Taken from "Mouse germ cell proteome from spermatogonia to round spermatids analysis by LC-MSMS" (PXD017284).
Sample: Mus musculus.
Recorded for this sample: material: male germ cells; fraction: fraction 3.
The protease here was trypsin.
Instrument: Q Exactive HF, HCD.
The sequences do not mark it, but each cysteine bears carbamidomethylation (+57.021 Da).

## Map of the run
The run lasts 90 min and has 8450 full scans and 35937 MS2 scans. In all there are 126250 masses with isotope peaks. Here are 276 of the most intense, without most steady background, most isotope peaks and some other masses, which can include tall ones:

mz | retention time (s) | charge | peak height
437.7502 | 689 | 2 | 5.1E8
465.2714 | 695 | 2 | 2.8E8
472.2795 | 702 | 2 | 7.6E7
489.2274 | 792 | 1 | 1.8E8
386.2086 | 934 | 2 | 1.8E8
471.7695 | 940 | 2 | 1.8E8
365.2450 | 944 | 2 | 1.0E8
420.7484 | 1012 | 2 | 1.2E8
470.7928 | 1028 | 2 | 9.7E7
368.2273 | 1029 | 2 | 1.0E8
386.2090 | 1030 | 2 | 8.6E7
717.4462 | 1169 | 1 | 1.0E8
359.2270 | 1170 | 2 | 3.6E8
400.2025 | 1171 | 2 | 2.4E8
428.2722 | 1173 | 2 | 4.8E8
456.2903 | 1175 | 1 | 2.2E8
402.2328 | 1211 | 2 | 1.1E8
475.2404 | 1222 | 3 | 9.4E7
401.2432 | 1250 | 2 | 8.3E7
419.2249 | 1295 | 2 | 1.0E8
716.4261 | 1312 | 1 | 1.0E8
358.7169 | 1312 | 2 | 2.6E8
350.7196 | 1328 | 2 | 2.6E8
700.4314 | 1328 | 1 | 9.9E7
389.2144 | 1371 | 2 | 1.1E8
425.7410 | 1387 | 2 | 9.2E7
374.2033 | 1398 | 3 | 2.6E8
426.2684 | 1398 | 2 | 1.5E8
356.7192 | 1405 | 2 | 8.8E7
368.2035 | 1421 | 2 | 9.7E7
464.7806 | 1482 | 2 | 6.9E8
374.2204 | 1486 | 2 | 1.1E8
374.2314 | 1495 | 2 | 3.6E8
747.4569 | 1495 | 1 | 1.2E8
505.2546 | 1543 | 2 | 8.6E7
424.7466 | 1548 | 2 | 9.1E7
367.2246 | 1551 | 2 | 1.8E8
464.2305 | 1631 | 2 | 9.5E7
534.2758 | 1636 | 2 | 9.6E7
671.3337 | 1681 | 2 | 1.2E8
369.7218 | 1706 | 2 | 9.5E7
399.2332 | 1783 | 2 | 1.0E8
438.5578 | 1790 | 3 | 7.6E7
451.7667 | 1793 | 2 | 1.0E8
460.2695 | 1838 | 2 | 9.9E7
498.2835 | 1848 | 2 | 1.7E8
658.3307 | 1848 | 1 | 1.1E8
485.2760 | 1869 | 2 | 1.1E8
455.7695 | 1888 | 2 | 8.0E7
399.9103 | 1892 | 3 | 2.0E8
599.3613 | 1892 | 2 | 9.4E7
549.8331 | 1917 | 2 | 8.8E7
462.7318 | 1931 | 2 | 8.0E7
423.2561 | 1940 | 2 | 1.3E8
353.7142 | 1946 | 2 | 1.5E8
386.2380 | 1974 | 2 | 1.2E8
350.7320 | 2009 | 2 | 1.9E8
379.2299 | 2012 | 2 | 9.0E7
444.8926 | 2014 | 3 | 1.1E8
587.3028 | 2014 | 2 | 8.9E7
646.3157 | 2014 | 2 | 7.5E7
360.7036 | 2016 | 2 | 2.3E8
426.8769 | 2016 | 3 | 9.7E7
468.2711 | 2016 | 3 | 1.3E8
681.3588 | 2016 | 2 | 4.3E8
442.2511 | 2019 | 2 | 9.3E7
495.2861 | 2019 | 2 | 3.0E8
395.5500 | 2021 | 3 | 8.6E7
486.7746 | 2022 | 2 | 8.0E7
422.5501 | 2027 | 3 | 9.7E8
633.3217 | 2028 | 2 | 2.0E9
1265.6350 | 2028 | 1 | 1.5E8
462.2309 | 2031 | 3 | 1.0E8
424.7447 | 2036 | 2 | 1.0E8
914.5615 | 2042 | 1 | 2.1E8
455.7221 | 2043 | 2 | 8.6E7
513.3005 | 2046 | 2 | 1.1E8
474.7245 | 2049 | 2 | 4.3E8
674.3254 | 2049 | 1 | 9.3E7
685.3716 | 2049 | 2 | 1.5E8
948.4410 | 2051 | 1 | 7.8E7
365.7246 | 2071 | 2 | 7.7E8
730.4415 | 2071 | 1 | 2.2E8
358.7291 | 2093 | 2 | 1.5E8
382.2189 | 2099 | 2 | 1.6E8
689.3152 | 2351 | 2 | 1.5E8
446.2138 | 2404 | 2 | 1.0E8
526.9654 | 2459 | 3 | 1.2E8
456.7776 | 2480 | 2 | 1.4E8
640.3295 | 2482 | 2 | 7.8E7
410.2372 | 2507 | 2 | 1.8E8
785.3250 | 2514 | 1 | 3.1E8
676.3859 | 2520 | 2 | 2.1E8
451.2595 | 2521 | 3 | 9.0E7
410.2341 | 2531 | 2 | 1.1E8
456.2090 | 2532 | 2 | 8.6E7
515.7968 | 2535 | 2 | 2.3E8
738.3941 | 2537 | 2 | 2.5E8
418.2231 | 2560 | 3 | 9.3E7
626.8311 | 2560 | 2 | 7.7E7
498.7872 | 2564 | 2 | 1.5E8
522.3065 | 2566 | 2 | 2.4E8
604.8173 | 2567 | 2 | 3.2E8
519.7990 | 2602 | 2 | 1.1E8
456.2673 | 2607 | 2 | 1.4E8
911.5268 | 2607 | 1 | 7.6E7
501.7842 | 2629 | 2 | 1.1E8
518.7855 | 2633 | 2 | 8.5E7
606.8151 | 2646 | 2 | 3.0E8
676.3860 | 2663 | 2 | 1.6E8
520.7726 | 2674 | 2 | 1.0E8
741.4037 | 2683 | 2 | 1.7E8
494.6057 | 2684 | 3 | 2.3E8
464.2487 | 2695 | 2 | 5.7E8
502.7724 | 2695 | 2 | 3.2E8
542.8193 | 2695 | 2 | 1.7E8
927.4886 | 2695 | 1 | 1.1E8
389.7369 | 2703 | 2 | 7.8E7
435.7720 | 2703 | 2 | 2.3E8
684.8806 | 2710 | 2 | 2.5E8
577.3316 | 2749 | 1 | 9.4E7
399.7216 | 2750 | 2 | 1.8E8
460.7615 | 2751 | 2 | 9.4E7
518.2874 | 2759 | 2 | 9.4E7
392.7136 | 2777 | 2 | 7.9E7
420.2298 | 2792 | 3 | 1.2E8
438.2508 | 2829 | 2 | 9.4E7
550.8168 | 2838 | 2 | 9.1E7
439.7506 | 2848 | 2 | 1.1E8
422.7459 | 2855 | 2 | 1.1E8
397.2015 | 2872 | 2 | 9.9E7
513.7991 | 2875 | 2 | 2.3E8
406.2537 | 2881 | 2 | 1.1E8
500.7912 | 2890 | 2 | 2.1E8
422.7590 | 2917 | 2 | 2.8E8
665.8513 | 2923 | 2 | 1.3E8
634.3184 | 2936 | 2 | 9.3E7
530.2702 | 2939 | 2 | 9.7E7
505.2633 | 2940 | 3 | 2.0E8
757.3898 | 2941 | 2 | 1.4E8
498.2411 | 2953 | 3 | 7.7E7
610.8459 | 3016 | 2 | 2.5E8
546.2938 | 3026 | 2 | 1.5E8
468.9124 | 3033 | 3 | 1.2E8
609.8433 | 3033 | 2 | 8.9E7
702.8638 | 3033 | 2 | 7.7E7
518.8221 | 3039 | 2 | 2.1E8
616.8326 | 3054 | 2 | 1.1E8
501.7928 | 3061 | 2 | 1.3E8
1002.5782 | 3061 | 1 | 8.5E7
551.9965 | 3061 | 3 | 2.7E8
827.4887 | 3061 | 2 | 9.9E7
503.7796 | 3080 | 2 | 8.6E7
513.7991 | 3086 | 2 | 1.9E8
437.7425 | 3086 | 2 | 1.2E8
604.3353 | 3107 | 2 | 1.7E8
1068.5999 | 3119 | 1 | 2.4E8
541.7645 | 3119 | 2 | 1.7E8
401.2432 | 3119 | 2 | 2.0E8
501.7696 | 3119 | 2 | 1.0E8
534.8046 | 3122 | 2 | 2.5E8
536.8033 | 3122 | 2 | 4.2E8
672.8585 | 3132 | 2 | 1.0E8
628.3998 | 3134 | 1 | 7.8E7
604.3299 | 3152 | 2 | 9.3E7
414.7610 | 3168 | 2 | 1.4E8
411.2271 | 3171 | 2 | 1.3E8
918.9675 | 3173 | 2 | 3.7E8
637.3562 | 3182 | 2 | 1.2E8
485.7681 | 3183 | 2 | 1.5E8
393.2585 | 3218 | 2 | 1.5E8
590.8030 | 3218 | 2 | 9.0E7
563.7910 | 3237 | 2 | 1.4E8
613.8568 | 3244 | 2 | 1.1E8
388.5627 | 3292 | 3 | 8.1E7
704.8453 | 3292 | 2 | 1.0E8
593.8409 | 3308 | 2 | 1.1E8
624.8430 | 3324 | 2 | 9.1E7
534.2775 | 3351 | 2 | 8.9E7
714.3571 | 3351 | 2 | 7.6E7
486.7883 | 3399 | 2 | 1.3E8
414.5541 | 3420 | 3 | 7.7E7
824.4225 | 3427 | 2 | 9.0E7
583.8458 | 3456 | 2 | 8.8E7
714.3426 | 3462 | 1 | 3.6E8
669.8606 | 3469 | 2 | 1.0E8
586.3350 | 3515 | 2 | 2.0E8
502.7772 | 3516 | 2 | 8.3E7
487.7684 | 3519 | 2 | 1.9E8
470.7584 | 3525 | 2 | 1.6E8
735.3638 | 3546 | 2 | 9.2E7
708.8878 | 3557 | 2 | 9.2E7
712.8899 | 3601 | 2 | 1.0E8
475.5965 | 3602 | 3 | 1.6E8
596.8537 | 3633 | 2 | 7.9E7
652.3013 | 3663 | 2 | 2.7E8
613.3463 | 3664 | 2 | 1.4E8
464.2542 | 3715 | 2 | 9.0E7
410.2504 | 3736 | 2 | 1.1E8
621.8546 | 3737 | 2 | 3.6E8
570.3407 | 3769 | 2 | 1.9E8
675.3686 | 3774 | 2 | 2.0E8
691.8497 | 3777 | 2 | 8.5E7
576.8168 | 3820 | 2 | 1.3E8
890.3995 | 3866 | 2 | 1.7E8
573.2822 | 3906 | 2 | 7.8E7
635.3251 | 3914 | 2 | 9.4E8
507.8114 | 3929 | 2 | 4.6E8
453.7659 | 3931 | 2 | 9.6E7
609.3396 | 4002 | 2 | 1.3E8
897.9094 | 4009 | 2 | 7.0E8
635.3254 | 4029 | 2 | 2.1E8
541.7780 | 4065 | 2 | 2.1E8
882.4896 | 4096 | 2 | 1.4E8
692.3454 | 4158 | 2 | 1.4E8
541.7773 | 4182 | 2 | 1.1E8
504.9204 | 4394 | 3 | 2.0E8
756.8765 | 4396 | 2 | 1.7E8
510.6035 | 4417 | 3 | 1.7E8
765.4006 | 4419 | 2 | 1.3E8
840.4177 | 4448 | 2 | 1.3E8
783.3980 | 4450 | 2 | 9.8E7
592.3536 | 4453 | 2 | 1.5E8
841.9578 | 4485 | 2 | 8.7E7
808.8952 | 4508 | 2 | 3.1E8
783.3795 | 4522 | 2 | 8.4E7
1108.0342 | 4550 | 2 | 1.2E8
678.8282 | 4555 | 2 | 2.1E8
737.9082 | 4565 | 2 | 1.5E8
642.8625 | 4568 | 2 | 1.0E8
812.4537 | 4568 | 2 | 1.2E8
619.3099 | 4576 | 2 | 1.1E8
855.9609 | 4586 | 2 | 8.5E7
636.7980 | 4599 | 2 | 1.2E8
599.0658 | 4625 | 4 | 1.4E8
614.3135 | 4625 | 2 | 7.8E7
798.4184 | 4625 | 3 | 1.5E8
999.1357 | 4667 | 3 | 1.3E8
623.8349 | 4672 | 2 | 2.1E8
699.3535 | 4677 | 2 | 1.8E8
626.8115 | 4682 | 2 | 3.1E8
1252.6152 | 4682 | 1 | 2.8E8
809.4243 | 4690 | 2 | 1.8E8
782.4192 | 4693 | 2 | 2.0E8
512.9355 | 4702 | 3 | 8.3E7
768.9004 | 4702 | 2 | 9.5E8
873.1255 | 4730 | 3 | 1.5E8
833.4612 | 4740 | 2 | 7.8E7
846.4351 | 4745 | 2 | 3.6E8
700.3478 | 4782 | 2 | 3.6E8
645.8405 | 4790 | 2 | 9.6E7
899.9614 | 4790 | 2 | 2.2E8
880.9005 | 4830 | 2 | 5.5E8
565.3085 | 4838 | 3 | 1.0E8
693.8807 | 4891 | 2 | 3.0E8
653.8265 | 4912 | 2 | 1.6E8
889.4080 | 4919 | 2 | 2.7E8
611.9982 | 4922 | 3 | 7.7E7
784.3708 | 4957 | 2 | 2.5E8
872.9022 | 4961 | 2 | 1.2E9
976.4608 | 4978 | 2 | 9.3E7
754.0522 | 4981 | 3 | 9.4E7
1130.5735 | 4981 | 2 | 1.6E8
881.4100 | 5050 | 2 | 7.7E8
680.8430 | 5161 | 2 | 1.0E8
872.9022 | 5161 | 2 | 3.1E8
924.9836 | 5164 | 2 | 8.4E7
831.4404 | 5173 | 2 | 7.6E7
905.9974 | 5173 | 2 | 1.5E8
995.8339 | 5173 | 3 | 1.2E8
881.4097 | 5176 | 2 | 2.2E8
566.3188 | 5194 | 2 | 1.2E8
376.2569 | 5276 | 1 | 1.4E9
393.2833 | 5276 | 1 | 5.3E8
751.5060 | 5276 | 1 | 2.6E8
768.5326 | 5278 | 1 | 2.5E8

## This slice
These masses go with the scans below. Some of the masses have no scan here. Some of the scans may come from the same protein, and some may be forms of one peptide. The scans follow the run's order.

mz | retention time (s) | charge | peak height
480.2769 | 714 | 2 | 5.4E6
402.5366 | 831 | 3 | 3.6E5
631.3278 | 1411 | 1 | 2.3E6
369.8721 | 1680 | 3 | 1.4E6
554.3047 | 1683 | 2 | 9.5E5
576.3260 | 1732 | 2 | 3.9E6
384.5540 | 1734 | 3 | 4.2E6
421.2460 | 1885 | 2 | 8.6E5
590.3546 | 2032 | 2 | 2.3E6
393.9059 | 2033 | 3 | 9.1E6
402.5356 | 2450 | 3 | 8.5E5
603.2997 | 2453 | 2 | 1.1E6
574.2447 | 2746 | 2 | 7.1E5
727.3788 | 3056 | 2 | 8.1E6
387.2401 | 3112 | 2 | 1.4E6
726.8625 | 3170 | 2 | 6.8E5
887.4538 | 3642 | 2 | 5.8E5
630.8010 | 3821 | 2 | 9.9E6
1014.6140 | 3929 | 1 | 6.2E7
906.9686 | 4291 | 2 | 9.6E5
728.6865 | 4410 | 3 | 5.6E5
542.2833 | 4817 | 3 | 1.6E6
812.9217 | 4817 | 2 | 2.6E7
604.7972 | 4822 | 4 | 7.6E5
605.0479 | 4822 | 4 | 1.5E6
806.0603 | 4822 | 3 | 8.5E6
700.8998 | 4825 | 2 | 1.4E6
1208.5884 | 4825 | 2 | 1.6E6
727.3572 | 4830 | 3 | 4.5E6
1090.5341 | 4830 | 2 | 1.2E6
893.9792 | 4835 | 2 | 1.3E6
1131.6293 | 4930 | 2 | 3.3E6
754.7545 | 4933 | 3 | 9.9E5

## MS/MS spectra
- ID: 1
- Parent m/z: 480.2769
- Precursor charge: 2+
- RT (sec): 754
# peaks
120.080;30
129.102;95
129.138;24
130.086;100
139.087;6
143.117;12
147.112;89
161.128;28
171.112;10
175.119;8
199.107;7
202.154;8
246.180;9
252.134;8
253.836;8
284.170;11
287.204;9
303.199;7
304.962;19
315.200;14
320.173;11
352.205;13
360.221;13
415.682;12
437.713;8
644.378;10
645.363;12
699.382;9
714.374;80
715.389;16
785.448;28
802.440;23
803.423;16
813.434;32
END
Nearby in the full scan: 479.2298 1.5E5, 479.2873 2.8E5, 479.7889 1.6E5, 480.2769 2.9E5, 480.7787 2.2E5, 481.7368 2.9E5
Best hit: (+28.03)-KSAPSTGGVK - favoured; K(+28.03)SAPSTGGVK - outside chance
Too few site-determining ions to place the modification firmly.
Labelled peaks for the first candidate:
m/z 129.102: y1-H2O
m/z 129.138: a1
m/z 130.086: y1-NH3
m/z 147.112: y1
m/z 246.180: y2
m/z 287.204: a3
m/z 303.199: y3
m/z 315.200: b3
m/z 320.173: b7-H2O++
m/z 360.221: y4
m/z 645.363: y7
m/z 714.374: b8
m/z 785.448: a9
m/z 803.423: y9
m/z 813.434: b9

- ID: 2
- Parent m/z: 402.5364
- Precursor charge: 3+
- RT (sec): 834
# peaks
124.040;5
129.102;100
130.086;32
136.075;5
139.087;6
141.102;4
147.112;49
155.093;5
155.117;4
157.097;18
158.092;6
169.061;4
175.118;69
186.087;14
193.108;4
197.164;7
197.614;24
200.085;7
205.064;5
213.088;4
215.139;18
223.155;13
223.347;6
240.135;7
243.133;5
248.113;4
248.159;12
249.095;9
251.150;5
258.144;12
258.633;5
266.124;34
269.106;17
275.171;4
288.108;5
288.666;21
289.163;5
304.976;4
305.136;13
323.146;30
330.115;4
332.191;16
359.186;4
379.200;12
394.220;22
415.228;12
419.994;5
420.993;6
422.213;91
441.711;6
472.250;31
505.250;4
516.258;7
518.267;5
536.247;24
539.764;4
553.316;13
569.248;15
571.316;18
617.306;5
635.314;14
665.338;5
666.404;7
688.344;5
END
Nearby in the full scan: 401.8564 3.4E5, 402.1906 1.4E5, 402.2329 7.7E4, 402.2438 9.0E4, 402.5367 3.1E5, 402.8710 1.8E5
Best hit: KLEM(+15.99)ATHMTK - probable
Labelled peaks:
m/z 129.102: y1-H2O
m/z 130.086: y1-NH3
m/z 147.112: y1
m/z 248.159: y2
m/z 258.633: y4++
m/z 379.200: y3
m/z 516.258: y4
m/z 518.267: b4
m/z 617.306: y5
m/z 688.344: y6

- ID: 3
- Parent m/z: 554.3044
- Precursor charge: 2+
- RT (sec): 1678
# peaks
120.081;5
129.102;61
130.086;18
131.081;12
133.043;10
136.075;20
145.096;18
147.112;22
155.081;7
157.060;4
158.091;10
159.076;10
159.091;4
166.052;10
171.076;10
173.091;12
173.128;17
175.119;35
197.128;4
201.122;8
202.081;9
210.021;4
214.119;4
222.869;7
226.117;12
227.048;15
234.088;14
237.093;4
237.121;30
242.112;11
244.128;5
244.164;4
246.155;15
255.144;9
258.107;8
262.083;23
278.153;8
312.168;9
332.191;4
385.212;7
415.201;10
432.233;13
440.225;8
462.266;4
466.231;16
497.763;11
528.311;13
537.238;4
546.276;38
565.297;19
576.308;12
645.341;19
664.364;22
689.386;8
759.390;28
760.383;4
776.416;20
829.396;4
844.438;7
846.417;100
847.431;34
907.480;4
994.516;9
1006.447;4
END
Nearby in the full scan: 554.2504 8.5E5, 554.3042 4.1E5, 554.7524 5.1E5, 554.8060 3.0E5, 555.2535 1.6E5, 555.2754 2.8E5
Best hit: LSDKVVTSMK - secure
Labelled peaks:
m/z 129.102: y1-H2O
m/z 130.086: y1-NH3
m/z 147.112: y1
m/z 173.128: a2
m/z 201.122: b2
m/z 278.153: y2
m/z 466.231: y4
m/z 497.763: y9++
m/z 565.297: y5
m/z 664.364: y6
m/z 907.480: y8
m/z 994.516: y9

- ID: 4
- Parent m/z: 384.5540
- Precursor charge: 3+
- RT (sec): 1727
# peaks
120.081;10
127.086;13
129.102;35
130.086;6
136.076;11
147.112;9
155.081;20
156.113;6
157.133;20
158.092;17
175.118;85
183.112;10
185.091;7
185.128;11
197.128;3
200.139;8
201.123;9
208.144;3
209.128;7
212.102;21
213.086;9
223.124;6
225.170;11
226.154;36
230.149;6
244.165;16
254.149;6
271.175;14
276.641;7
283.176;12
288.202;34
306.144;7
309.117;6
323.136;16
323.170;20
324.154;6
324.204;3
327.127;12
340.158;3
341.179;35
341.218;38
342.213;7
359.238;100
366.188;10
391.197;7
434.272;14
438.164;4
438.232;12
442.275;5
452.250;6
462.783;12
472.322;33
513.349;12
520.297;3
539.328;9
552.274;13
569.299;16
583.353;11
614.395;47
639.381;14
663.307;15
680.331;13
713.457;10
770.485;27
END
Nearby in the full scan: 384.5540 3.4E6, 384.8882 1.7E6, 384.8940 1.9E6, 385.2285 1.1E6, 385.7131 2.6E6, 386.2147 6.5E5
Best hit: KPDPNQLALR - secure
Labelled peaks:
m/z 157.133: internal-LA-CO
m/z 158.092: y1-NH3
m/z 175.118: y1
m/z 185.091: internal-PD-CO
m/z 185.128: internal-LA
m/z 208.144: b2-H2O
m/z 209.128: b2-NH3
m/z 212.102: internal-PN
m/z 213.086: internal-PD
m/z 226.154: b2
m/z 271.175: y2-NH3
m/z 276.641: b5++
m/z 288.202: y2
m/z 323.170: b3-H2O
m/z 324.154: b3-NH3
m/z 327.127: internal-DPN
m/z 340.158: internal-PNQ
m/z 341.179: b3
m/z 342.213: y3-NH3
m/z 359.238: y3
m/z 438.232: b4
m/z 472.322: y4
m/z 552.274: b5
m/z 583.353: y5-NH3
m/z 663.307: b6-NH3
m/z 680.331: b6

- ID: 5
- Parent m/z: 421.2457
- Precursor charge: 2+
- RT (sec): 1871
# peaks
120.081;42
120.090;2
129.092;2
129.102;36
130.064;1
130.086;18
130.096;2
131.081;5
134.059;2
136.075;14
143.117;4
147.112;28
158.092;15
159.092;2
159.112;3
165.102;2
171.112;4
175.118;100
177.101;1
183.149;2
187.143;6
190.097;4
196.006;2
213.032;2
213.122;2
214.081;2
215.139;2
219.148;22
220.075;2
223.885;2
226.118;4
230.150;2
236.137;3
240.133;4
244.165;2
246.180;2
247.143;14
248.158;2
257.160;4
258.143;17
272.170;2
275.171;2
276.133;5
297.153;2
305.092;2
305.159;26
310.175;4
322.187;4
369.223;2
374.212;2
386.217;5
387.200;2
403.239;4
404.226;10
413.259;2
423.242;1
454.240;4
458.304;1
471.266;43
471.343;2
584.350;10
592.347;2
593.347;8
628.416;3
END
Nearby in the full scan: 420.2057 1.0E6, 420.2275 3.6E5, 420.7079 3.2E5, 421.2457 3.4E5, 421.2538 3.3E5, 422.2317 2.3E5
Best hit: SGIIPQAR - probable
Labelled peaks:
m/z 158.092: y1-NH3
m/z 175.118: y1
m/z 230.150: a3
m/z 236.137: y4++
m/z 240.133: b3-H2O
m/z 258.143: b3
m/z 297.153: internal-PQA
m/z 374.212: y3
m/z 454.240: y4-NH3
m/z 471.266: y4
m/z 584.350: y5

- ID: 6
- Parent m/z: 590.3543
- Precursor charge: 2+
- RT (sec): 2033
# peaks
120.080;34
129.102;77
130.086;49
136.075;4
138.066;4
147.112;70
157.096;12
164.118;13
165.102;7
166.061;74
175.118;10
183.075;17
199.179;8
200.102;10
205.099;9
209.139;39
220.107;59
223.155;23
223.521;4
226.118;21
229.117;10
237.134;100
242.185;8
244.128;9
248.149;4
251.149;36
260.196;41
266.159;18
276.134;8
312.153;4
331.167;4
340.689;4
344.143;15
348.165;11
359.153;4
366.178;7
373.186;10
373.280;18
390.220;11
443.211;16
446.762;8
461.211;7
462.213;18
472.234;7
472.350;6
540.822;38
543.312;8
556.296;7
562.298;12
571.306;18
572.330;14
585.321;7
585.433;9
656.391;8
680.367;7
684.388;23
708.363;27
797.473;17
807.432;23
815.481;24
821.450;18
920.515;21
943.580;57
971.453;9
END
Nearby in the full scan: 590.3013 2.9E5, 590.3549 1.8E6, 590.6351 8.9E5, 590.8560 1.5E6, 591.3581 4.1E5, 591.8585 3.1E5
Best hit: VHKDDLVLLK - secure
Labelled peaks:
m/z 129.102: y1-H2O
m/z 130.086: y1-NH3
m/z 147.112: y1
m/z 209.139: a2
m/z 229.117: internal-DL
m/z 237.134: b2
m/z 242.185: y2-H2O
m/z 244.128: internal-KD
m/z 260.196: y2
m/z 266.159: internal-HK
m/z 344.143: internal-DDL
m/z 359.153: internal-KDD
m/z 373.280: y3
m/z 443.211: internal-DDLV
m/z 472.350: y4
m/z 540.822: y9++
m/z 585.433: y5
m/z 680.367: a6
m/z 708.363: b6
m/z 797.473: y7-H2O
m/z 807.432: b7
m/z 815.481: y7
m/z 920.515: b8
m/z 943.580: y8

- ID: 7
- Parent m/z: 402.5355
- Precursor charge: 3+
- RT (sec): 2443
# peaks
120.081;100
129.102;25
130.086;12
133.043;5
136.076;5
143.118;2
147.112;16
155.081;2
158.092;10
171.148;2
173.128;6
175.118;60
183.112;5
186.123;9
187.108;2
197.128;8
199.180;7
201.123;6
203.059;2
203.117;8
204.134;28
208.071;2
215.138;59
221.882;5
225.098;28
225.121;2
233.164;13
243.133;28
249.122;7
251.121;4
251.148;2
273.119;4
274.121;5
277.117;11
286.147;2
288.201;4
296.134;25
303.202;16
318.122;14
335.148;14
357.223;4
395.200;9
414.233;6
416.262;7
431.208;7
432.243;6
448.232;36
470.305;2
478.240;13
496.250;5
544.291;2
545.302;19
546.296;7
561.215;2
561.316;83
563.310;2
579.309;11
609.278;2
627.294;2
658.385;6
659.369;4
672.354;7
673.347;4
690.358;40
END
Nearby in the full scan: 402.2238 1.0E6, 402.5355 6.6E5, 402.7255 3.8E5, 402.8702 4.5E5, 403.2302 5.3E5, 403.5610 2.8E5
Best hit: SHAVTMFEVGK - secure
Labelled peaks:
m/z 120.081: imm F
m/z 129.102: y1-H2O
m/z 130.086: y1-NH3
m/z 147.112: y1
m/z 186.123: y2-H2O
m/z 187.108: y2-NH3
m/z 204.134: y2
m/z 225.098: b2
m/z 296.134: b3
m/z 303.202: y3
m/z 395.200: b4
m/z 414.233: y4-H2O
m/z 432.243: y4
m/z 478.240: b5-H2O
m/z 496.250: b5
m/z 579.309: y5
m/z 609.278: b6-H2O
m/z 627.294: b6

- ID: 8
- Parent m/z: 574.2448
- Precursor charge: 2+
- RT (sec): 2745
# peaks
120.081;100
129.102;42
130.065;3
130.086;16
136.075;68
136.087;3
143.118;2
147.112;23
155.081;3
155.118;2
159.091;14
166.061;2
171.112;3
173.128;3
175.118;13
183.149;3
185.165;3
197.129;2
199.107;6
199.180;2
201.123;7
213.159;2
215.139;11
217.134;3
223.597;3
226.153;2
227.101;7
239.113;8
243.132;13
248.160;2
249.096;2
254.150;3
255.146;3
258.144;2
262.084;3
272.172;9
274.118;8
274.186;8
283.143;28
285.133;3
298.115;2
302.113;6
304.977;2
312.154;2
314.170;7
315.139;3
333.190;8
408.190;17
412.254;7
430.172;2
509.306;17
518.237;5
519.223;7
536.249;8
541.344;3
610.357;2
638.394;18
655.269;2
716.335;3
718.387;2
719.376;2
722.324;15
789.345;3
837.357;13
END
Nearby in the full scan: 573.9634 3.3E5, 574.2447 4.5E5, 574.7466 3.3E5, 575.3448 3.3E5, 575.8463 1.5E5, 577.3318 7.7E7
Best hit: FYDWQCTK - secure
Labelled peaks:
m/z 120.081: imm F
m/z 129.102: y1-H2O
m/z 130.086: y1-NH3
m/z 136.075: imm Y
m/z 147.112: y1
m/z 159.091: imm W
m/z 248.160: y2
m/z 262.084: internal-CT
m/z 274.118: internal-DW-CO
m/z 283.143: a2
m/z 302.113: internal-DW
m/z 408.190: y3
m/z 430.172: internal-DWQ
m/z 518.237: y4-H2O
m/z 519.223: y4-NH3
m/z 536.249: y4
m/z 722.324: y5
m/z 837.357: y6

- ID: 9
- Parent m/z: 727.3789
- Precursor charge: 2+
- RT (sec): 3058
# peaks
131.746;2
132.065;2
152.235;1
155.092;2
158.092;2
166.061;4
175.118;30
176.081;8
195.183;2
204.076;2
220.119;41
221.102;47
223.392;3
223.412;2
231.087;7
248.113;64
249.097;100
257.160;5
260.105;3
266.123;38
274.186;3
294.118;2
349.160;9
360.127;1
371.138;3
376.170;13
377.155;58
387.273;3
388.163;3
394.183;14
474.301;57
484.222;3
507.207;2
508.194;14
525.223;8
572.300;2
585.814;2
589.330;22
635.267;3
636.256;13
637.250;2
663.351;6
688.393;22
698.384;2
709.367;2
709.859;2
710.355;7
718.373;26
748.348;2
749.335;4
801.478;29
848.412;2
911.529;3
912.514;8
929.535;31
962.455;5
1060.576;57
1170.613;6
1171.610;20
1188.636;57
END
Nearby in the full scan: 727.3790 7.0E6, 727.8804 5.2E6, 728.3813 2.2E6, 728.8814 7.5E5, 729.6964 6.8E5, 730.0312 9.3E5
Best hit: QHQMQLVDSIVR - secure
Labelled peaks:
m/z 158.092: y1-NH3
m/z 175.118: y1
m/z 248.113: b2-H2O
m/z 249.097: b2-NH3
m/z 257.160: y2-NH3
m/z 260.105: internal-QM
m/z 266.123: b2
m/z 274.186: y2
m/z 376.170: b3-H2O
m/z 377.155: b3-NH3
m/z 387.273: y3
m/z 388.163: internal-QMQ
m/z 394.183: b3
m/z 474.301: y4
m/z 507.207: b4-H2O
m/z 508.194: b4-NH3
m/z 525.223: b4
m/z 572.300: y5-NH3
m/z 585.814: y10-H2O++
m/z 589.330: y5
m/z 635.267: b5-H2O
m/z 636.256: b5-NH3
m/z 663.351: y11++
m/z 688.393: y6
m/z 718.373: prec-H2O++
m/z 748.348: b6-H2O
m/z 749.335: b6-NH3
m/z 801.478: y7
m/z 848.412: b7-NH3
m/z 911.529: y8-H2O
m/z 912.514: y8-NH3
m/z 929.535: y8
m/z 962.455: b8-H2O
m/z 1060.576: y9
m/z 1171.610: y10-NH3
m/z 1188.636: y10

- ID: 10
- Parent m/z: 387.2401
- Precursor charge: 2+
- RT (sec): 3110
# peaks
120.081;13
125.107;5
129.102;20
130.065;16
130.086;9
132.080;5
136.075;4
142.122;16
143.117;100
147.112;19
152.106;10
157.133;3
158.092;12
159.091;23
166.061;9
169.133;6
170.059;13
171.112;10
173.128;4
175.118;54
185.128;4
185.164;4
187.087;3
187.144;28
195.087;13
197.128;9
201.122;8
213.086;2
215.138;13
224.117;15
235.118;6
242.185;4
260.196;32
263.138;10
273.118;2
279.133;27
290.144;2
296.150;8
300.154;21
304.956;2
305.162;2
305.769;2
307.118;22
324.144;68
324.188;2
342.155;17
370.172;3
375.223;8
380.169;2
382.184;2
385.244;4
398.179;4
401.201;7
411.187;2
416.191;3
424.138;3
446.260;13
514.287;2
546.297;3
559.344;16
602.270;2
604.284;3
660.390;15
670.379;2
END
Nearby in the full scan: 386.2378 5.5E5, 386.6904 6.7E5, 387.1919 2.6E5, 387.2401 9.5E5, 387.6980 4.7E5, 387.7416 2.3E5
Best hit: LTLADLK - secure
Labelled peaks:
m/z 129.102: y1-H2O
m/z 130.086: y1-NH3
m/z 147.112: y1
m/z 187.144: a2
m/z 197.128: b2-H2O
m/z 215.138: b2
m/z 242.185: y2-H2O
m/z 260.196: y2
m/z 300.154: internal-LAD
m/z 375.223: y3
m/z 401.201: internal-TLAD
m/z 446.260: y4
m/z 514.287: b5
m/z 559.344: y5
m/z 660.390: y6

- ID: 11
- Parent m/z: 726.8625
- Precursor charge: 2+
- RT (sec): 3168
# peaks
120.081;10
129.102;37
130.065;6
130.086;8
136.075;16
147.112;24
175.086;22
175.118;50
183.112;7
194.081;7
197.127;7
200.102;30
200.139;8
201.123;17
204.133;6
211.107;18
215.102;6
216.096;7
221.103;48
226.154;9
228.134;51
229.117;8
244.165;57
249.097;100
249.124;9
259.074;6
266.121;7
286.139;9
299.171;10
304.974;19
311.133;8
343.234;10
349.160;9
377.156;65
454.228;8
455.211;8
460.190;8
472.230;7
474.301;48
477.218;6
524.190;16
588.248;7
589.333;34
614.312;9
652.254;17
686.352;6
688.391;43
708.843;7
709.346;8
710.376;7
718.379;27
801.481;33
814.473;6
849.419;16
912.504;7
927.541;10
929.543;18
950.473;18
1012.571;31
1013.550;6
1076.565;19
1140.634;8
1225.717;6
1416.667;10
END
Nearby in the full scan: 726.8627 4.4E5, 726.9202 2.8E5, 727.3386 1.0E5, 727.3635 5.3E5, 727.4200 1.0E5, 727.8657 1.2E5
Relative to scan 9, this peptide measures about 1.03 Da lighter. Recurring here: scan 9's y1, y4, y5, y6, y7 and y8. Shifted by that mass: that scan's b4 to 524.190.
Best hit: (-17.03)-QHQM(+15.99)QLVDSIVR - secure
Labelled peaks:
m/z 175.118: y1
m/z 183.112: internal-SI-H2O
m/z 201.123: internal-SI
m/z 215.102: internal-VD
m/z 221.103: a2
m/z 249.097: b2
m/z 349.160: a3
m/z 377.156: b3
m/z 460.190: b4-CH4SO
m/z 474.301: y4
m/z 524.190: b4
m/z 588.248: b5-CH4SO
m/z 589.333: y5
m/z 652.254: b5
m/z 688.391: y6
m/z 801.481: y7
m/z 912.504: y8-NH3
m/z 929.543: y8
m/z 1012.571: y9-CH4SO
m/z 1076.565: y9
m/z 1140.634: y10-CH4SO

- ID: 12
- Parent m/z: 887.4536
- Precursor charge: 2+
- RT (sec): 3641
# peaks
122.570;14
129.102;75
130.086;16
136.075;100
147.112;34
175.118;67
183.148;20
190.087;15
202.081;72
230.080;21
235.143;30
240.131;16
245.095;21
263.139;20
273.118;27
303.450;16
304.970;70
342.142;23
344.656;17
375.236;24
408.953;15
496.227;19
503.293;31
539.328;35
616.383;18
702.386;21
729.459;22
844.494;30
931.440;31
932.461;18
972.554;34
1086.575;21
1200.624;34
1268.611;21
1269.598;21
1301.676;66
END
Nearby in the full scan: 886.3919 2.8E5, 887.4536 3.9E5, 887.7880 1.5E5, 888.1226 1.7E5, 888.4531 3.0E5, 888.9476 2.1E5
Best hit: SNASLTNNQN(+0.98)LIQSLR - secure
Labelled peaks:
m/z 175.118: y1
m/z 202.081: b2
m/z 273.118: b3
m/z 342.142: b4-H2O
m/z 375.236: y3
m/z 503.293: y4
m/z 616.383: y5
m/z 729.459: y6
m/z 844.494: y7
m/z 972.554: y8
m/z 1086.575: y9
m/z 1200.624: y10
m/z 1301.676: y11

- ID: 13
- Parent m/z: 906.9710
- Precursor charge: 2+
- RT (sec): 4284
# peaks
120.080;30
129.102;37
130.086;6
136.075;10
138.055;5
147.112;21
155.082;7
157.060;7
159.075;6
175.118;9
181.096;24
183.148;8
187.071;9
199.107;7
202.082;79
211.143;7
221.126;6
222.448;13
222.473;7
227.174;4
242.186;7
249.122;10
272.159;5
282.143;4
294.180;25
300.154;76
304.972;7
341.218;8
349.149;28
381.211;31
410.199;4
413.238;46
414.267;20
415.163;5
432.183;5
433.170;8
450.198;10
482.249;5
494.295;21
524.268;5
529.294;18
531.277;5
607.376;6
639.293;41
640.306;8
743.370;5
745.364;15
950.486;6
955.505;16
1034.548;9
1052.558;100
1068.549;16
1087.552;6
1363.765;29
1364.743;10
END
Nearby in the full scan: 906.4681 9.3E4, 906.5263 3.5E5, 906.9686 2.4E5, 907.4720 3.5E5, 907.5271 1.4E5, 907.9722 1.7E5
Best hit: SNFTPTLPPISEN(+0.98)GPLK - secure
Labelled peaks:
m/z 120.080: imm F
m/z 129.102: y1-H2O
m/z 130.086: y1-NH3
m/z 147.112: y1
m/z 155.082: internal-GP
m/z 181.096: internal-TP-H2O
m/z 183.148: internal-LP-CO
m/z 199.107: internal-TP
m/z 202.082: b2
m/z 211.143: internal-LP
m/z 221.126: internal-FT-CO
m/z 242.186: y2-H2O
m/z 249.122: internal-FT
m/z 282.143: internal-TPT-H2O
m/z 300.154: internal-TPT
m/z 349.149: b3
m/z 413.238: internal-TPTL
m/z 414.267: y4
m/z 432.183: b4-H2O
m/z 433.170: b4-NH3
m/z 450.198: b4
m/z 524.268: internal-PPISE
m/z 529.294: y5
m/z 639.293: internal-PPISEN(+0.98)
m/z 743.370: b7-H2O
m/z 745.364: y7
m/z 955.505: b9
m/z 1034.548: y10-H2O
m/z 1052.558: y10
m/z 1363.765: y13

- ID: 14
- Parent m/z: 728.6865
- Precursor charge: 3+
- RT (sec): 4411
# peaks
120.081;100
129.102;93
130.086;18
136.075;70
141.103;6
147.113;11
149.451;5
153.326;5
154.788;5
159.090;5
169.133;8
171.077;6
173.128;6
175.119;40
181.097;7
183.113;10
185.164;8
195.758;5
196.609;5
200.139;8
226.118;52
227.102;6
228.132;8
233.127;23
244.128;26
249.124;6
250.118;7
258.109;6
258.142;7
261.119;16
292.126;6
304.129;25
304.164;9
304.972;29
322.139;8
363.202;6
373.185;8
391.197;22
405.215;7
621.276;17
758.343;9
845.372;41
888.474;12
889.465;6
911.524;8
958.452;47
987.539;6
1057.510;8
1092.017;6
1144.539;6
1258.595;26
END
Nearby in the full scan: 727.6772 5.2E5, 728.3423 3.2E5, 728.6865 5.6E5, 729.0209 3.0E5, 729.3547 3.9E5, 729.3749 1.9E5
Best hit: DKFSSTFINSVISHTDTER - secure
Labelled peaks:
m/z 120.081: imm F
m/z 175.119: y1
m/z 200.139: internal-IN-CO
m/z 226.118: b2-H2O
m/z 227.102: b2-NH3
m/z 228.132: internal-IN
m/z 244.128: b2
m/z 249.124: internal-TF
m/z 304.129: internal-FSS-H2O
m/z 304.164: y2
m/z 322.139: internal-FSS
m/z 363.202: a3
m/z 373.185: b3-H2O
m/z 391.197: b3
m/z 405.215: y3
m/z 621.276: y5
m/z 758.343: y6
m/z 845.372: y7
m/z 958.452: y8
m/z 1057.510: y9
m/z 1144.539: y10
m/z 1258.595: y11

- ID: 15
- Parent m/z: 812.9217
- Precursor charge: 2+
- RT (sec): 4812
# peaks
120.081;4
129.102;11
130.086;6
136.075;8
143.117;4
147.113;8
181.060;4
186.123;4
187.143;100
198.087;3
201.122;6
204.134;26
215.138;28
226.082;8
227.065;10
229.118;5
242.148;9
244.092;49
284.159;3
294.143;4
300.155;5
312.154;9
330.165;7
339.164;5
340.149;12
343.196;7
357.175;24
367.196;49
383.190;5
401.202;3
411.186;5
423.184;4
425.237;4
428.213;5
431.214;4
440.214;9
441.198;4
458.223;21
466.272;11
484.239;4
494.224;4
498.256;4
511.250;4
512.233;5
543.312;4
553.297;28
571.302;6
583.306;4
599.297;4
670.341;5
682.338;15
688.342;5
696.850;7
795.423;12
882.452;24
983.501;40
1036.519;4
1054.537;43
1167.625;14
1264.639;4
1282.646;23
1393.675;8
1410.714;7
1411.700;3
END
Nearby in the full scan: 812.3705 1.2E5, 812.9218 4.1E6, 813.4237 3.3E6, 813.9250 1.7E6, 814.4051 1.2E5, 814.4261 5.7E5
Best hit: TLQDLATSLESVYGK - secure
Labelled peaks:
m/z 129.102: y1-H2O
m/z 130.086: y1-NH3
m/z 136.075: imm Y
m/z 147.113: y1
m/z 186.123: y2-H2O
m/z 187.143: a2
m/z 201.122: internal-SL
m/z 204.134: y2
m/z 215.138: b2
m/z 229.118: internal-DL
m/z 242.148: internal-LQ
m/z 244.092: internal-QD
m/z 300.155: internal-DLA
m/z 312.154: internal-SLE-H2O
m/z 330.165: internal-SLE
m/z 343.196: b3
m/z 357.175: internal-LQD
m/z 367.196: y3
m/z 401.202: internal-DLAT
m/z 428.213: internal-QDLA
m/z 431.214: internal-TSLE
m/z 440.214: b4-H2O
m/z 441.198: b4-NH3
m/z 458.223: b4
m/z 543.312: a5
m/z 553.297: y5
m/z 571.302: b5
m/z 682.338: y6
m/z 696.850: y13-H2O++
m/z 795.423: y7
m/z 882.452: y8
m/z 983.501: y9
m/z 1036.519: y10-H2O
m/z 1054.537: y10
m/z 1167.625: y11
m/z 1264.639: y12-H2O
m/z 1282.646: y12
m/z 1393.675: y13-NH3
m/z 1410.714: y13

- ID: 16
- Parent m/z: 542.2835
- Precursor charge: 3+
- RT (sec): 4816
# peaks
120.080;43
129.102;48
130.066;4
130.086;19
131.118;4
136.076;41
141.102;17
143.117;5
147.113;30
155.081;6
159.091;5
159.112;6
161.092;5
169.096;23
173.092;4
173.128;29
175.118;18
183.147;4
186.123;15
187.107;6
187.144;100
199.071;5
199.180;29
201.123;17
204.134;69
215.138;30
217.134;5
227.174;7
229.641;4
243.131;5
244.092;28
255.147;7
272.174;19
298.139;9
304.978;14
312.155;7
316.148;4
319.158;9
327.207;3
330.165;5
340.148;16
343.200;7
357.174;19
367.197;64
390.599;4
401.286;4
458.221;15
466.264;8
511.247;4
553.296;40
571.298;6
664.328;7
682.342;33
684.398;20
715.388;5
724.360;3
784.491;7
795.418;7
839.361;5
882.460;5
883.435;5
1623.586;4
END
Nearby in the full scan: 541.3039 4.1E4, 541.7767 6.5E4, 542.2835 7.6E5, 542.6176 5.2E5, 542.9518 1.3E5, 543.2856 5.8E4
Same neutral mass as scan 15, in a different charge state and at about the same time. The peaks in common include scan 15's b5, y1, y2, y3, y5, y6, y7 and y8.
Best hit: TLQDLATSLESVYGK - secure
Labelled peaks:
m/z 129.102: y1-H2O
m/z 130.086: y1-NH3
m/z 136.076: imm Y
m/z 147.113: y1
m/z 155.081: internal-AT-H2O
m/z 173.092: internal-AT
m/z 173.128: internal-SL-CO
m/z 186.123: y2-H2O
m/z 187.107: y2-NH3
m/z 187.144: a2
m/z 201.123: internal-SL
m/z 204.134: y2
m/z 215.138: b2
m/z 243.131: internal-LE
m/z 244.092: internal-QD
m/z 298.139: internal-ESV-H2O
m/z 312.155: internal-SLE-H2O
m/z 316.148: internal-ESV
m/z 330.165: internal-SLE
m/z 343.200: b3
m/z 357.174: internal-LQD
m/z 367.197: y3
m/z 458.221: b4
m/z 466.264: y4
m/z 553.296: y5
m/z 571.298: b5
m/z 664.328: y6-H2O
m/z 682.342: y6
m/z 795.418: y7
m/z 882.460: y8

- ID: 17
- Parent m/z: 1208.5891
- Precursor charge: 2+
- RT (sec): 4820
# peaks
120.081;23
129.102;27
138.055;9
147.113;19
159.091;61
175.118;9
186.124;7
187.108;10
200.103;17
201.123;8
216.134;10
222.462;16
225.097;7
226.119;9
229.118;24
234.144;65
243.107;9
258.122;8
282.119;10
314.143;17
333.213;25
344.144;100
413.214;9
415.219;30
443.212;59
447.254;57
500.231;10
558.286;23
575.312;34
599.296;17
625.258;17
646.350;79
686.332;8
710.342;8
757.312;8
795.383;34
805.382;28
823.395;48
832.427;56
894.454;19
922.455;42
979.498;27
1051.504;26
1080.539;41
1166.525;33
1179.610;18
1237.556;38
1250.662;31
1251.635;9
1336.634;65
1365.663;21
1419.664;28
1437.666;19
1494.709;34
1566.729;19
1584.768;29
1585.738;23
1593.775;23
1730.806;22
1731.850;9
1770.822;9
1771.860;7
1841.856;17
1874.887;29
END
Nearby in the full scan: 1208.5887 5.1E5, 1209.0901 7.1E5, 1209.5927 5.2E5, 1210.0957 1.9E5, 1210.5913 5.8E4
Best hit: VEDVVGSHVEDAVTFWAQNVSK - secure
Labelled peaks:
m/z 120.081: imm F
m/z 129.102: y1-H2O
m/z 147.113: y1
m/z 159.091: imm W
m/z 187.108: internal-VS
m/z 200.103: internal-AQ
m/z 201.123: a2
m/z 216.134: y2-H2O
m/z 225.097: internal-SH
m/z 229.118: b2
m/z 234.144: y2
m/z 243.107: internal-QN
m/z 258.122: internal-WA
m/z 282.119: internal-GSH
m/z 314.143: internal-AQN
m/z 333.213: y3
m/z 344.144: b3
m/z 413.214: internal-AQNV
m/z 415.219: a4
m/z 443.212: b4
m/z 447.254: y4
m/z 558.286: y5-NH3
m/z 575.312: y5
m/z 599.296: b6
m/z 646.350: y6
m/z 686.332: b7
m/z 710.342: b14-H2O++
m/z 805.382: b8-H2O
m/z 823.395: b8
m/z 832.427: y7
m/z 922.455: b9
m/z 979.498: y8
m/z 1051.504: b10
m/z 1080.539: y9
m/z 1166.525: b11
m/z 1179.610: y10
m/z 1237.556: b12
m/z 1250.662: y11
m/z 1336.634: b13
m/z 1365.663: y12
m/z 1419.664: b14-H2O
m/z 1437.666: b14
m/z 1494.709: y13
m/z 1566.729: b15-H2O
m/z 1584.768: b15
m/z 1593.775: y14
m/z 1770.822: b16
m/z 1841.856: b17
m/z 1874.887: y17

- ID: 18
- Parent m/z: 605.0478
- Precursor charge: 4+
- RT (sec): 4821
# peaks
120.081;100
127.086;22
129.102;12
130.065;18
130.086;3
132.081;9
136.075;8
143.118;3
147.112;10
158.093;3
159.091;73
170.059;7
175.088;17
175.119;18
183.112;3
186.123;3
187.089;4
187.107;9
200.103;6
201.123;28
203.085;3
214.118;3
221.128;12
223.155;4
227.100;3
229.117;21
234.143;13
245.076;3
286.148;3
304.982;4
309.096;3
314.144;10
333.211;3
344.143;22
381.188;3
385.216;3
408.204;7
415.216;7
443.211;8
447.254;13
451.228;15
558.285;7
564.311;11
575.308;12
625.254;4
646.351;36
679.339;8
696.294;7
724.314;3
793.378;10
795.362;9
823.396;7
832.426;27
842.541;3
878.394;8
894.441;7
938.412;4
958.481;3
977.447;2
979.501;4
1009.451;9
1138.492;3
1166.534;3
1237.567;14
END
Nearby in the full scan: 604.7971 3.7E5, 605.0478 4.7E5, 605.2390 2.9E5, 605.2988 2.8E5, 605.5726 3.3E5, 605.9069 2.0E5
Best hit: VEDVVGSHVEDAVTFWAQNVSK with an M+1 precursor - secure
Labelled peaks:
m/z 120.081: imm F
m/z 129.102: y1-H2O
m/z 130.086: y1-NH3
m/z 147.112: y1
m/z 159.091: imm W
m/z 186.123: internal-NV-CO
m/z 187.107: internal-VS
m/z 200.103: internal-AQ
m/z 201.123: a2
m/z 214.118: internal-NV
m/z 229.117: b2
m/z 234.143: y2
m/z 245.076: internal-ED
m/z 314.144: internal-AQN
m/z 333.211: y3
m/z 344.143: b3
m/z 381.188: internal-VGSH
m/z 408.204: y7-NH3++
m/z 415.216: a4
m/z 443.211: b4
m/z 447.254: y4
m/z 558.285: y5-NH3
m/z 575.308: y5
m/z 646.351: y6
m/z 823.396: b8
m/z 832.426: y7
m/z 979.501: y8
m/z 1166.534: b11
m/z 1237.567: b12

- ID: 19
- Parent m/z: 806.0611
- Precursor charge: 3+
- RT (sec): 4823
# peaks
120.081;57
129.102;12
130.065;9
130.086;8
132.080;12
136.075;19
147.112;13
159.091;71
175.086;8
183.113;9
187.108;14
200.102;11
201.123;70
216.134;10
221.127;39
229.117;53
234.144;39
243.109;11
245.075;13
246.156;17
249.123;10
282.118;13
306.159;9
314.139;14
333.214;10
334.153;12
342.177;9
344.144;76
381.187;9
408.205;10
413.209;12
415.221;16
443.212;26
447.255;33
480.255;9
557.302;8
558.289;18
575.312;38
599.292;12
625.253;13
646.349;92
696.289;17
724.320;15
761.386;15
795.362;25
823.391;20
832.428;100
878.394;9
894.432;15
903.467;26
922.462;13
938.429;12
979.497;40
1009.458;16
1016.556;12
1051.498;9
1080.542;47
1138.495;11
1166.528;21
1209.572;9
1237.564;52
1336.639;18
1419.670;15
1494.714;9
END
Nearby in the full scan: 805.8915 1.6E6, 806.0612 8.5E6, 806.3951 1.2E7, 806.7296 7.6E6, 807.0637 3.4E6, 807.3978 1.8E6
Same neutral mass as scan 17, in a different charge state and at about the same time. Recurring here: that scan's y3, y4, y5, y6, y7, y8, y9 and y13.
Best hit: VEDVVGSHVEDAVTFWAQNVSK - secure
Labelled peaks:
m/z 120.081: imm F
m/z 129.102: y1-H2O
m/z 130.086: y1-NH3
m/z 147.112: y1
m/z 159.091: imm W
m/z 187.108: internal-VS
m/z 200.102: internal-AQ
m/z 201.123: a2
m/z 216.134: y2-H2O
m/z 221.127: internal-TF-CO
m/z 229.117: b2
m/z 234.144: y2
m/z 243.109: internal-QN
m/z 245.075: internal-ED
m/z 249.123: internal-TF
m/z 282.118: internal-GSH
m/z 306.159: internal-FW-CO
m/z 333.214: y3
m/z 334.153: internal-FW
m/z 342.177: internal-QNV
m/z 344.144: b3
m/z 381.187: internal-VGSH
m/z 408.205: y7-NH3++
m/z 413.209: internal-AQNV
m/z 443.212: b4
m/z 447.255: y4
m/z 557.302: y5-H2O
m/z 558.289: y5-NH3
m/z 575.312: y5
m/z 646.349: y6
m/z 823.391: b8
m/z 832.428: y7
m/z 922.462: b9
m/z 979.497: y8
m/z 1051.498: b10
m/z 1080.542: y9
m/z 1166.528: b11
m/z 1209.572: a12
m/z 1237.564: b12
m/z 1336.639: b13
m/z 1419.670: b14-H2O
m/z 1494.714: y13

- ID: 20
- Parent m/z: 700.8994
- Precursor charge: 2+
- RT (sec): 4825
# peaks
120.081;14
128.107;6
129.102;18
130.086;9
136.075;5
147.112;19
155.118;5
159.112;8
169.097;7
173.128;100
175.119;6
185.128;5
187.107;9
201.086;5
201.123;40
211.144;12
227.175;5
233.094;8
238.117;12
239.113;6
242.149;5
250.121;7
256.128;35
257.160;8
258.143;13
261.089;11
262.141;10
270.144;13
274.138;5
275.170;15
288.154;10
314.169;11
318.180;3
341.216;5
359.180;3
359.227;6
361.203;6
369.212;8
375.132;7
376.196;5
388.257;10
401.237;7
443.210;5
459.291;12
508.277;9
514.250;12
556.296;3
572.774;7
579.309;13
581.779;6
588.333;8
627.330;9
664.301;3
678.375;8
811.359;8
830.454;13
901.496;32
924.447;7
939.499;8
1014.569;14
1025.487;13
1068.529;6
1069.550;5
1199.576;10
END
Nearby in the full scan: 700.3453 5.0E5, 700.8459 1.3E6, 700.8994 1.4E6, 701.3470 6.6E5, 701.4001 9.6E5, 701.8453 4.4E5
Best hit: VSSLLAELEAIQK - secure
Labelled peaks:
m/z 129.102: y1-H2O
m/z 130.086: y1-NH3
m/z 147.112: y1
m/z 159.112: a2
m/z 169.097: b2-H2O
m/z 187.107: b2
m/z 256.128: b3-H2O
m/z 257.160: y2-H2O
m/z 258.143: y2-NH3
m/z 270.144: internal-SSL-H2O
m/z 274.138: b3
m/z 275.170: y2
m/z 288.154: internal-SSL
m/z 314.169: internal-LAE
m/z 369.212: b4-H2O
m/z 388.257: y3
m/z 401.237: internal-SSLL
m/z 443.210: internal-AELE
m/z 459.291: y4
m/z 588.333: y5
m/z 830.454: y7
m/z 901.496: y8
m/z 1014.569: y9
Another precursor seems to contribute: TVMENFVAFVDK, 2+, precursor 700.35. Ions: b2 201.123, y4 508.277, y5 579.309, y6 678.375, y9 1068.529, y10 1199.576

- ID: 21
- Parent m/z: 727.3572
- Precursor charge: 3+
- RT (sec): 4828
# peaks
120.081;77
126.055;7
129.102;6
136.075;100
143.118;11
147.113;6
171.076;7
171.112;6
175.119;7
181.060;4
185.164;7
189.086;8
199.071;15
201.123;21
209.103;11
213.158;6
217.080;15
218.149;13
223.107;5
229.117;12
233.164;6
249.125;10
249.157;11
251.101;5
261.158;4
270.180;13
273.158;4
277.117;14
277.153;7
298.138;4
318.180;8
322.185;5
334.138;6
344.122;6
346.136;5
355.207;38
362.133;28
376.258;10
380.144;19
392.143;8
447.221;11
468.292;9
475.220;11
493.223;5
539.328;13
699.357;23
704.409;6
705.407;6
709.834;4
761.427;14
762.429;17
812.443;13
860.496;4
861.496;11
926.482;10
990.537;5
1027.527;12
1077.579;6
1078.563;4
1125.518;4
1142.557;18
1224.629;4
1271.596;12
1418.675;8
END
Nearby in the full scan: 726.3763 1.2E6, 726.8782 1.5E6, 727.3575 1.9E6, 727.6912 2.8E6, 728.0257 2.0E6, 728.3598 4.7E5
Best hit: ESYLVGLFEDTNLCAIHAK - secure
Labelled peaks:
m/z 120.081: imm F
m/z 129.102: y1-H2O
m/z 136.075: imm Y
m/z 143.118: internal-GL-CO
m/z 147.113: y1
m/z 171.112: internal-GL
m/z 185.164: internal-LV-CO
m/z 189.086: a2
m/z 199.071: b2-H2O
m/z 201.123: y2-NH3
m/z 209.103: internal-HA
m/z 213.158: internal-LV
m/z 217.080: b2
m/z 218.149: y2
m/z 223.107: internal-SY-CO
m/z 233.164: internal-LF-CO
m/z 249.125: internal-FE-CO
m/z 249.157: internal-YL-CO
m/z 251.101: internal-SY
m/z 261.158: internal-LF
m/z 270.180: internal-LVG
m/z 277.117: internal-FE
m/z 277.153: internal-YL
m/z 318.180: internal-GLF
m/z 322.185: internal-AIH
m/z 355.207: y3
m/z 362.133: b3-H2O
m/z 380.144: b3
m/z 392.143: internal-FED
m/z 447.221: internal-GLFE
m/z 468.292: y4
m/z 475.220: b4-H2O
m/z 493.223: b4
m/z 539.328: y5
m/z 699.357: y6
m/z 709.834: y12++
m/z 812.443: y7
m/z 926.482: y8
m/z 1027.527: y9
m/z 1125.518: y10-NH3
m/z 1142.557: y10
m/z 1271.596: y11
m/z 1418.675: y12

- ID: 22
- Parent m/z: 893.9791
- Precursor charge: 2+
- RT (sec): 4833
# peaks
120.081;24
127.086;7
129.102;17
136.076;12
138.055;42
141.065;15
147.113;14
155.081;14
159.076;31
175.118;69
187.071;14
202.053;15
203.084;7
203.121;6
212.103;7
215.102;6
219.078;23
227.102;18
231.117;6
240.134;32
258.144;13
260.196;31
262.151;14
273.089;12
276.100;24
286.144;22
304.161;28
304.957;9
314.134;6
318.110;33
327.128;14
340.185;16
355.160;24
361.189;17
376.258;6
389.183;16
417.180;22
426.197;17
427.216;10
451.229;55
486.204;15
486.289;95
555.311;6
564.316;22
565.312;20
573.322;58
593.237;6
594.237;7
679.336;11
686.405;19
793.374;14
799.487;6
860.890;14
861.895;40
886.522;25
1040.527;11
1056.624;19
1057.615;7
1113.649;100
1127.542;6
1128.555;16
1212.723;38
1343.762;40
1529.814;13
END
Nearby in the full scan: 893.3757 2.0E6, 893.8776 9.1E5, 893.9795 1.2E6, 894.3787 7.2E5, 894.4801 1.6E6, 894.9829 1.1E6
Best hit: ASVN(+0.98)AMVGGLSLLSPELK - probable
Labelled peaks:
m/z 129.102: y1-H2O
m/z 141.065: b2-H2O
m/z 147.113: y1
m/z 159.076: b2
m/z 187.071: internal-N(+0.98)A
m/z 203.084: internal-AM
m/z 203.121: internal-MV-CO
m/z 215.102: internal-VN(+0.98)
m/z 227.102: internal-PE
m/z 231.117: internal-MV
m/z 240.134: b3-H2O
m/z 258.144: b3
m/z 260.196: y2
m/z 314.134: internal-SPE
m/z 318.110: internal-N(+0.98)AM
m/z 340.185: internal-PEL
m/z 355.160: b4-H2O
m/z 417.180: internal-VN(+0.98)AM
m/z 426.197: b5-H2O
m/z 427.216: internal-LSPE
m/z 486.289: y4
m/z 555.311: y5-H2O
m/z 573.322: y5
m/z 686.405: y6
m/z 799.487: y7
m/z 886.522: y8
m/z 1056.624: y10
m/z 1113.649: y11
m/z 1212.723: y12
m/z 1343.762: y13
m/z 1529.814: y15

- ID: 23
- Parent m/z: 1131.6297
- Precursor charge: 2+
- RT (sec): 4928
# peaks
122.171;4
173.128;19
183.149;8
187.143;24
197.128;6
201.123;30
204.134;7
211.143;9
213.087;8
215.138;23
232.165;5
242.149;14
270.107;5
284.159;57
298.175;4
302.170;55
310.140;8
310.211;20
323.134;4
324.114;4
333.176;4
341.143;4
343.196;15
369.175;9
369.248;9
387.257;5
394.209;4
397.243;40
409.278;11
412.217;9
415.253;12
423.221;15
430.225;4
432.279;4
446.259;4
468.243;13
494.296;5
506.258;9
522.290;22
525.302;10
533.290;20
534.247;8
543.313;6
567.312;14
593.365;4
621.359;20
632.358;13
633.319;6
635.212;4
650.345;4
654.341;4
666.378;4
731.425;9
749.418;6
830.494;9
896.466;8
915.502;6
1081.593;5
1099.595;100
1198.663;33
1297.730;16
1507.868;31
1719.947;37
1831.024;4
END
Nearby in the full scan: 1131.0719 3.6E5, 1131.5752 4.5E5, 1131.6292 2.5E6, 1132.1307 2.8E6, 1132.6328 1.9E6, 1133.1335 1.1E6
Best hit: SLTIQPDPIVVPGDVVVSLEGK - secure
Labelled peaks:
m/z 173.128: a2
m/z 183.149: internal-PI-CO
m/z 187.143: internal-LT-CO
m/z 197.128: internal-VP
m/z 201.123: b2
m/z 204.134: y2
m/z 211.143: internal-PI
m/z 213.087: internal-PD
m/z 215.138: internal-LT
m/z 242.149: internal-IQ
m/z 270.107: internal-PGD
m/z 284.159: b3-H2O
m/z 302.170: b3
m/z 310.140: internal-PDP
m/z 310.211: internal-PIV
m/z 333.176: y3
m/z 341.143: internal-QPD
m/z 343.196: internal-TIQ
m/z 369.175: internal-VPGD
m/z 387.257: a4
m/z 397.243: b4-H2O
m/z 409.278: internal-PIVV
m/z 415.253: b4
m/z 423.221: internal-PDPI
m/z 446.259: y4
m/z 468.243: internal-PGDVV
m/z 522.290: internal-PDPIV
m/z 525.302: b5-H2O
m/z 533.290: y5
m/z 543.313: b5
m/z 567.312: internal-PGDVVV
m/z 621.359: internal-PDPIVV
m/z 632.358: y6
m/z 731.425: y7
m/z 830.494: y8
m/z 915.502: y18-H2O++
m/z 1081.593: y11-H2O
m/z 1099.595: y11
m/z 1198.663: y12
m/z 1297.730: y13
m/z 1507.868: y15
m/z 1719.947: y17

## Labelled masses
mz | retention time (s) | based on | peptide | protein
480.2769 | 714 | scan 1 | (+28.03)-KSAPSTGGVK (site uncertain) | H3-3a (or a close relative)
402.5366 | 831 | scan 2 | KLEM(+15.99)ATHMTK | Swap70
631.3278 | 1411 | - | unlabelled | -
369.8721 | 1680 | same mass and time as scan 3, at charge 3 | LSDKVVTSMK | Tpr
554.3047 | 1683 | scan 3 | LSDKVVTSMK | Tpr
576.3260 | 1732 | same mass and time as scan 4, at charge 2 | KPDPNQLALR | Stk31
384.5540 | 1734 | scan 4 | KPDPNQLALR | Stk31
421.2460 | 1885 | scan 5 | SGIIPQAR | Noc3l
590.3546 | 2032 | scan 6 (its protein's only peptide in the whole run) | VHKDDLVLLK | Stx17 (rests on one peptide)
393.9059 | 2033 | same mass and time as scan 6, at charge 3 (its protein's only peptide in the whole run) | VHKDDLVLLK | Stx17 (rests on one peptide)
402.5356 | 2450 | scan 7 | SHAVTMFEVGK | Fam91a1
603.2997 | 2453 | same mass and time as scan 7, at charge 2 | SHAVTMFEVGK | Fam91a1
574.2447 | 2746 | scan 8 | FYDWQCTK | Stk31
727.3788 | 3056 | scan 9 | QHQMQLVDSIVR | Tpr
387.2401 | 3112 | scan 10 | LTLADLK | Ttf2 (or a close relative)
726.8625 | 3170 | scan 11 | (-17.03)-QHQM(+15.99)QLVDSIVR | Tpr
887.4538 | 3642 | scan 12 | SNASLTNNQN(+0.98)LIQSLR | Tpr
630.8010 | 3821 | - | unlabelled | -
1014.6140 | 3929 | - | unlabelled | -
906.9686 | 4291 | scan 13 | SNFTPTLPPISEN(+0.98)GPLK | Ncapd3
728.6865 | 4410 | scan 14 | DKFSSTFINSVISHTDTER | Ncapd3
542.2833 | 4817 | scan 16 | TLQDLATSLESVYGK | Stk31
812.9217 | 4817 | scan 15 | TLQDLATSLESVYGK | Stk31
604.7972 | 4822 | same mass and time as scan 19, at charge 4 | VEDVVGSHVEDAVTFWAQNVSK | Stk31
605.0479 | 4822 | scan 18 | VEDVVGSHVEDAVTFWAQNVSK with an M+1 precursor | Stk31
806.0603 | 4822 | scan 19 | VEDVVGSHVEDAVTFWAQNVSK | Stk31
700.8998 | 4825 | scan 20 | VSSLLAELEAIQK | Ttf2
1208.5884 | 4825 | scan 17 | VEDVVGSHVEDAVTFWAQNVSK | Stk31
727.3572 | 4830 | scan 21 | ESYLVGLFEDTNLCAIHAK | a variant or close relative of H3-3a
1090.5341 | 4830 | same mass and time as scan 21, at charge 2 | ESYLVGLFEDTNLCAIHAK | a variant or close relative of H3-3a
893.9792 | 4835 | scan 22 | ASVN(+0.98)AMVGGLSLLSPELK | Stk31
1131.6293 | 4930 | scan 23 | SLTIQPDPIVVPGDVVVSLEGK | Gm2a
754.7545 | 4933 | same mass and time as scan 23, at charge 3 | SLTIQPDPIVVPGDVVVSLEGK | Gm2a

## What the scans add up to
- Scans 1 and 21: 2 peptides of Histone H3.3 (H3-3a, P84244) or of its close relatives.
- Scans 3, 9, 11 and 12: 3 peptides of Nucleoprotein TPR (Tpr, F6ZDS4). These scans cover residues 672-683, 1240-1249 and 1459-1474 of its 2431 residues.
- Scans 4, 8, 15, 16, 17, 18, 19 and 22: 5 peptides of Serine/threonine-protein kinase 31 (Stk31, Q99MW1). These scans cover residues 33-54, 225-234, 470-484, 499-506 and 884-901 of its 1018 residues.
- Scans 10 and 20: 2 peptides of Transcription termination factor 2 (Ttf2, Q5NC05). These scans cover residues 969-981 and 1127-1133 of its 1138 residues. 1 of the peptides could also come from a close relative.
- Scans 13 and 14: 2 peptides of Condensin-2 complex subunit D3 (Ncapd3, Q6ZQK0). These scans cover residues 691-709 and 1334-1350 of its 1506 residues.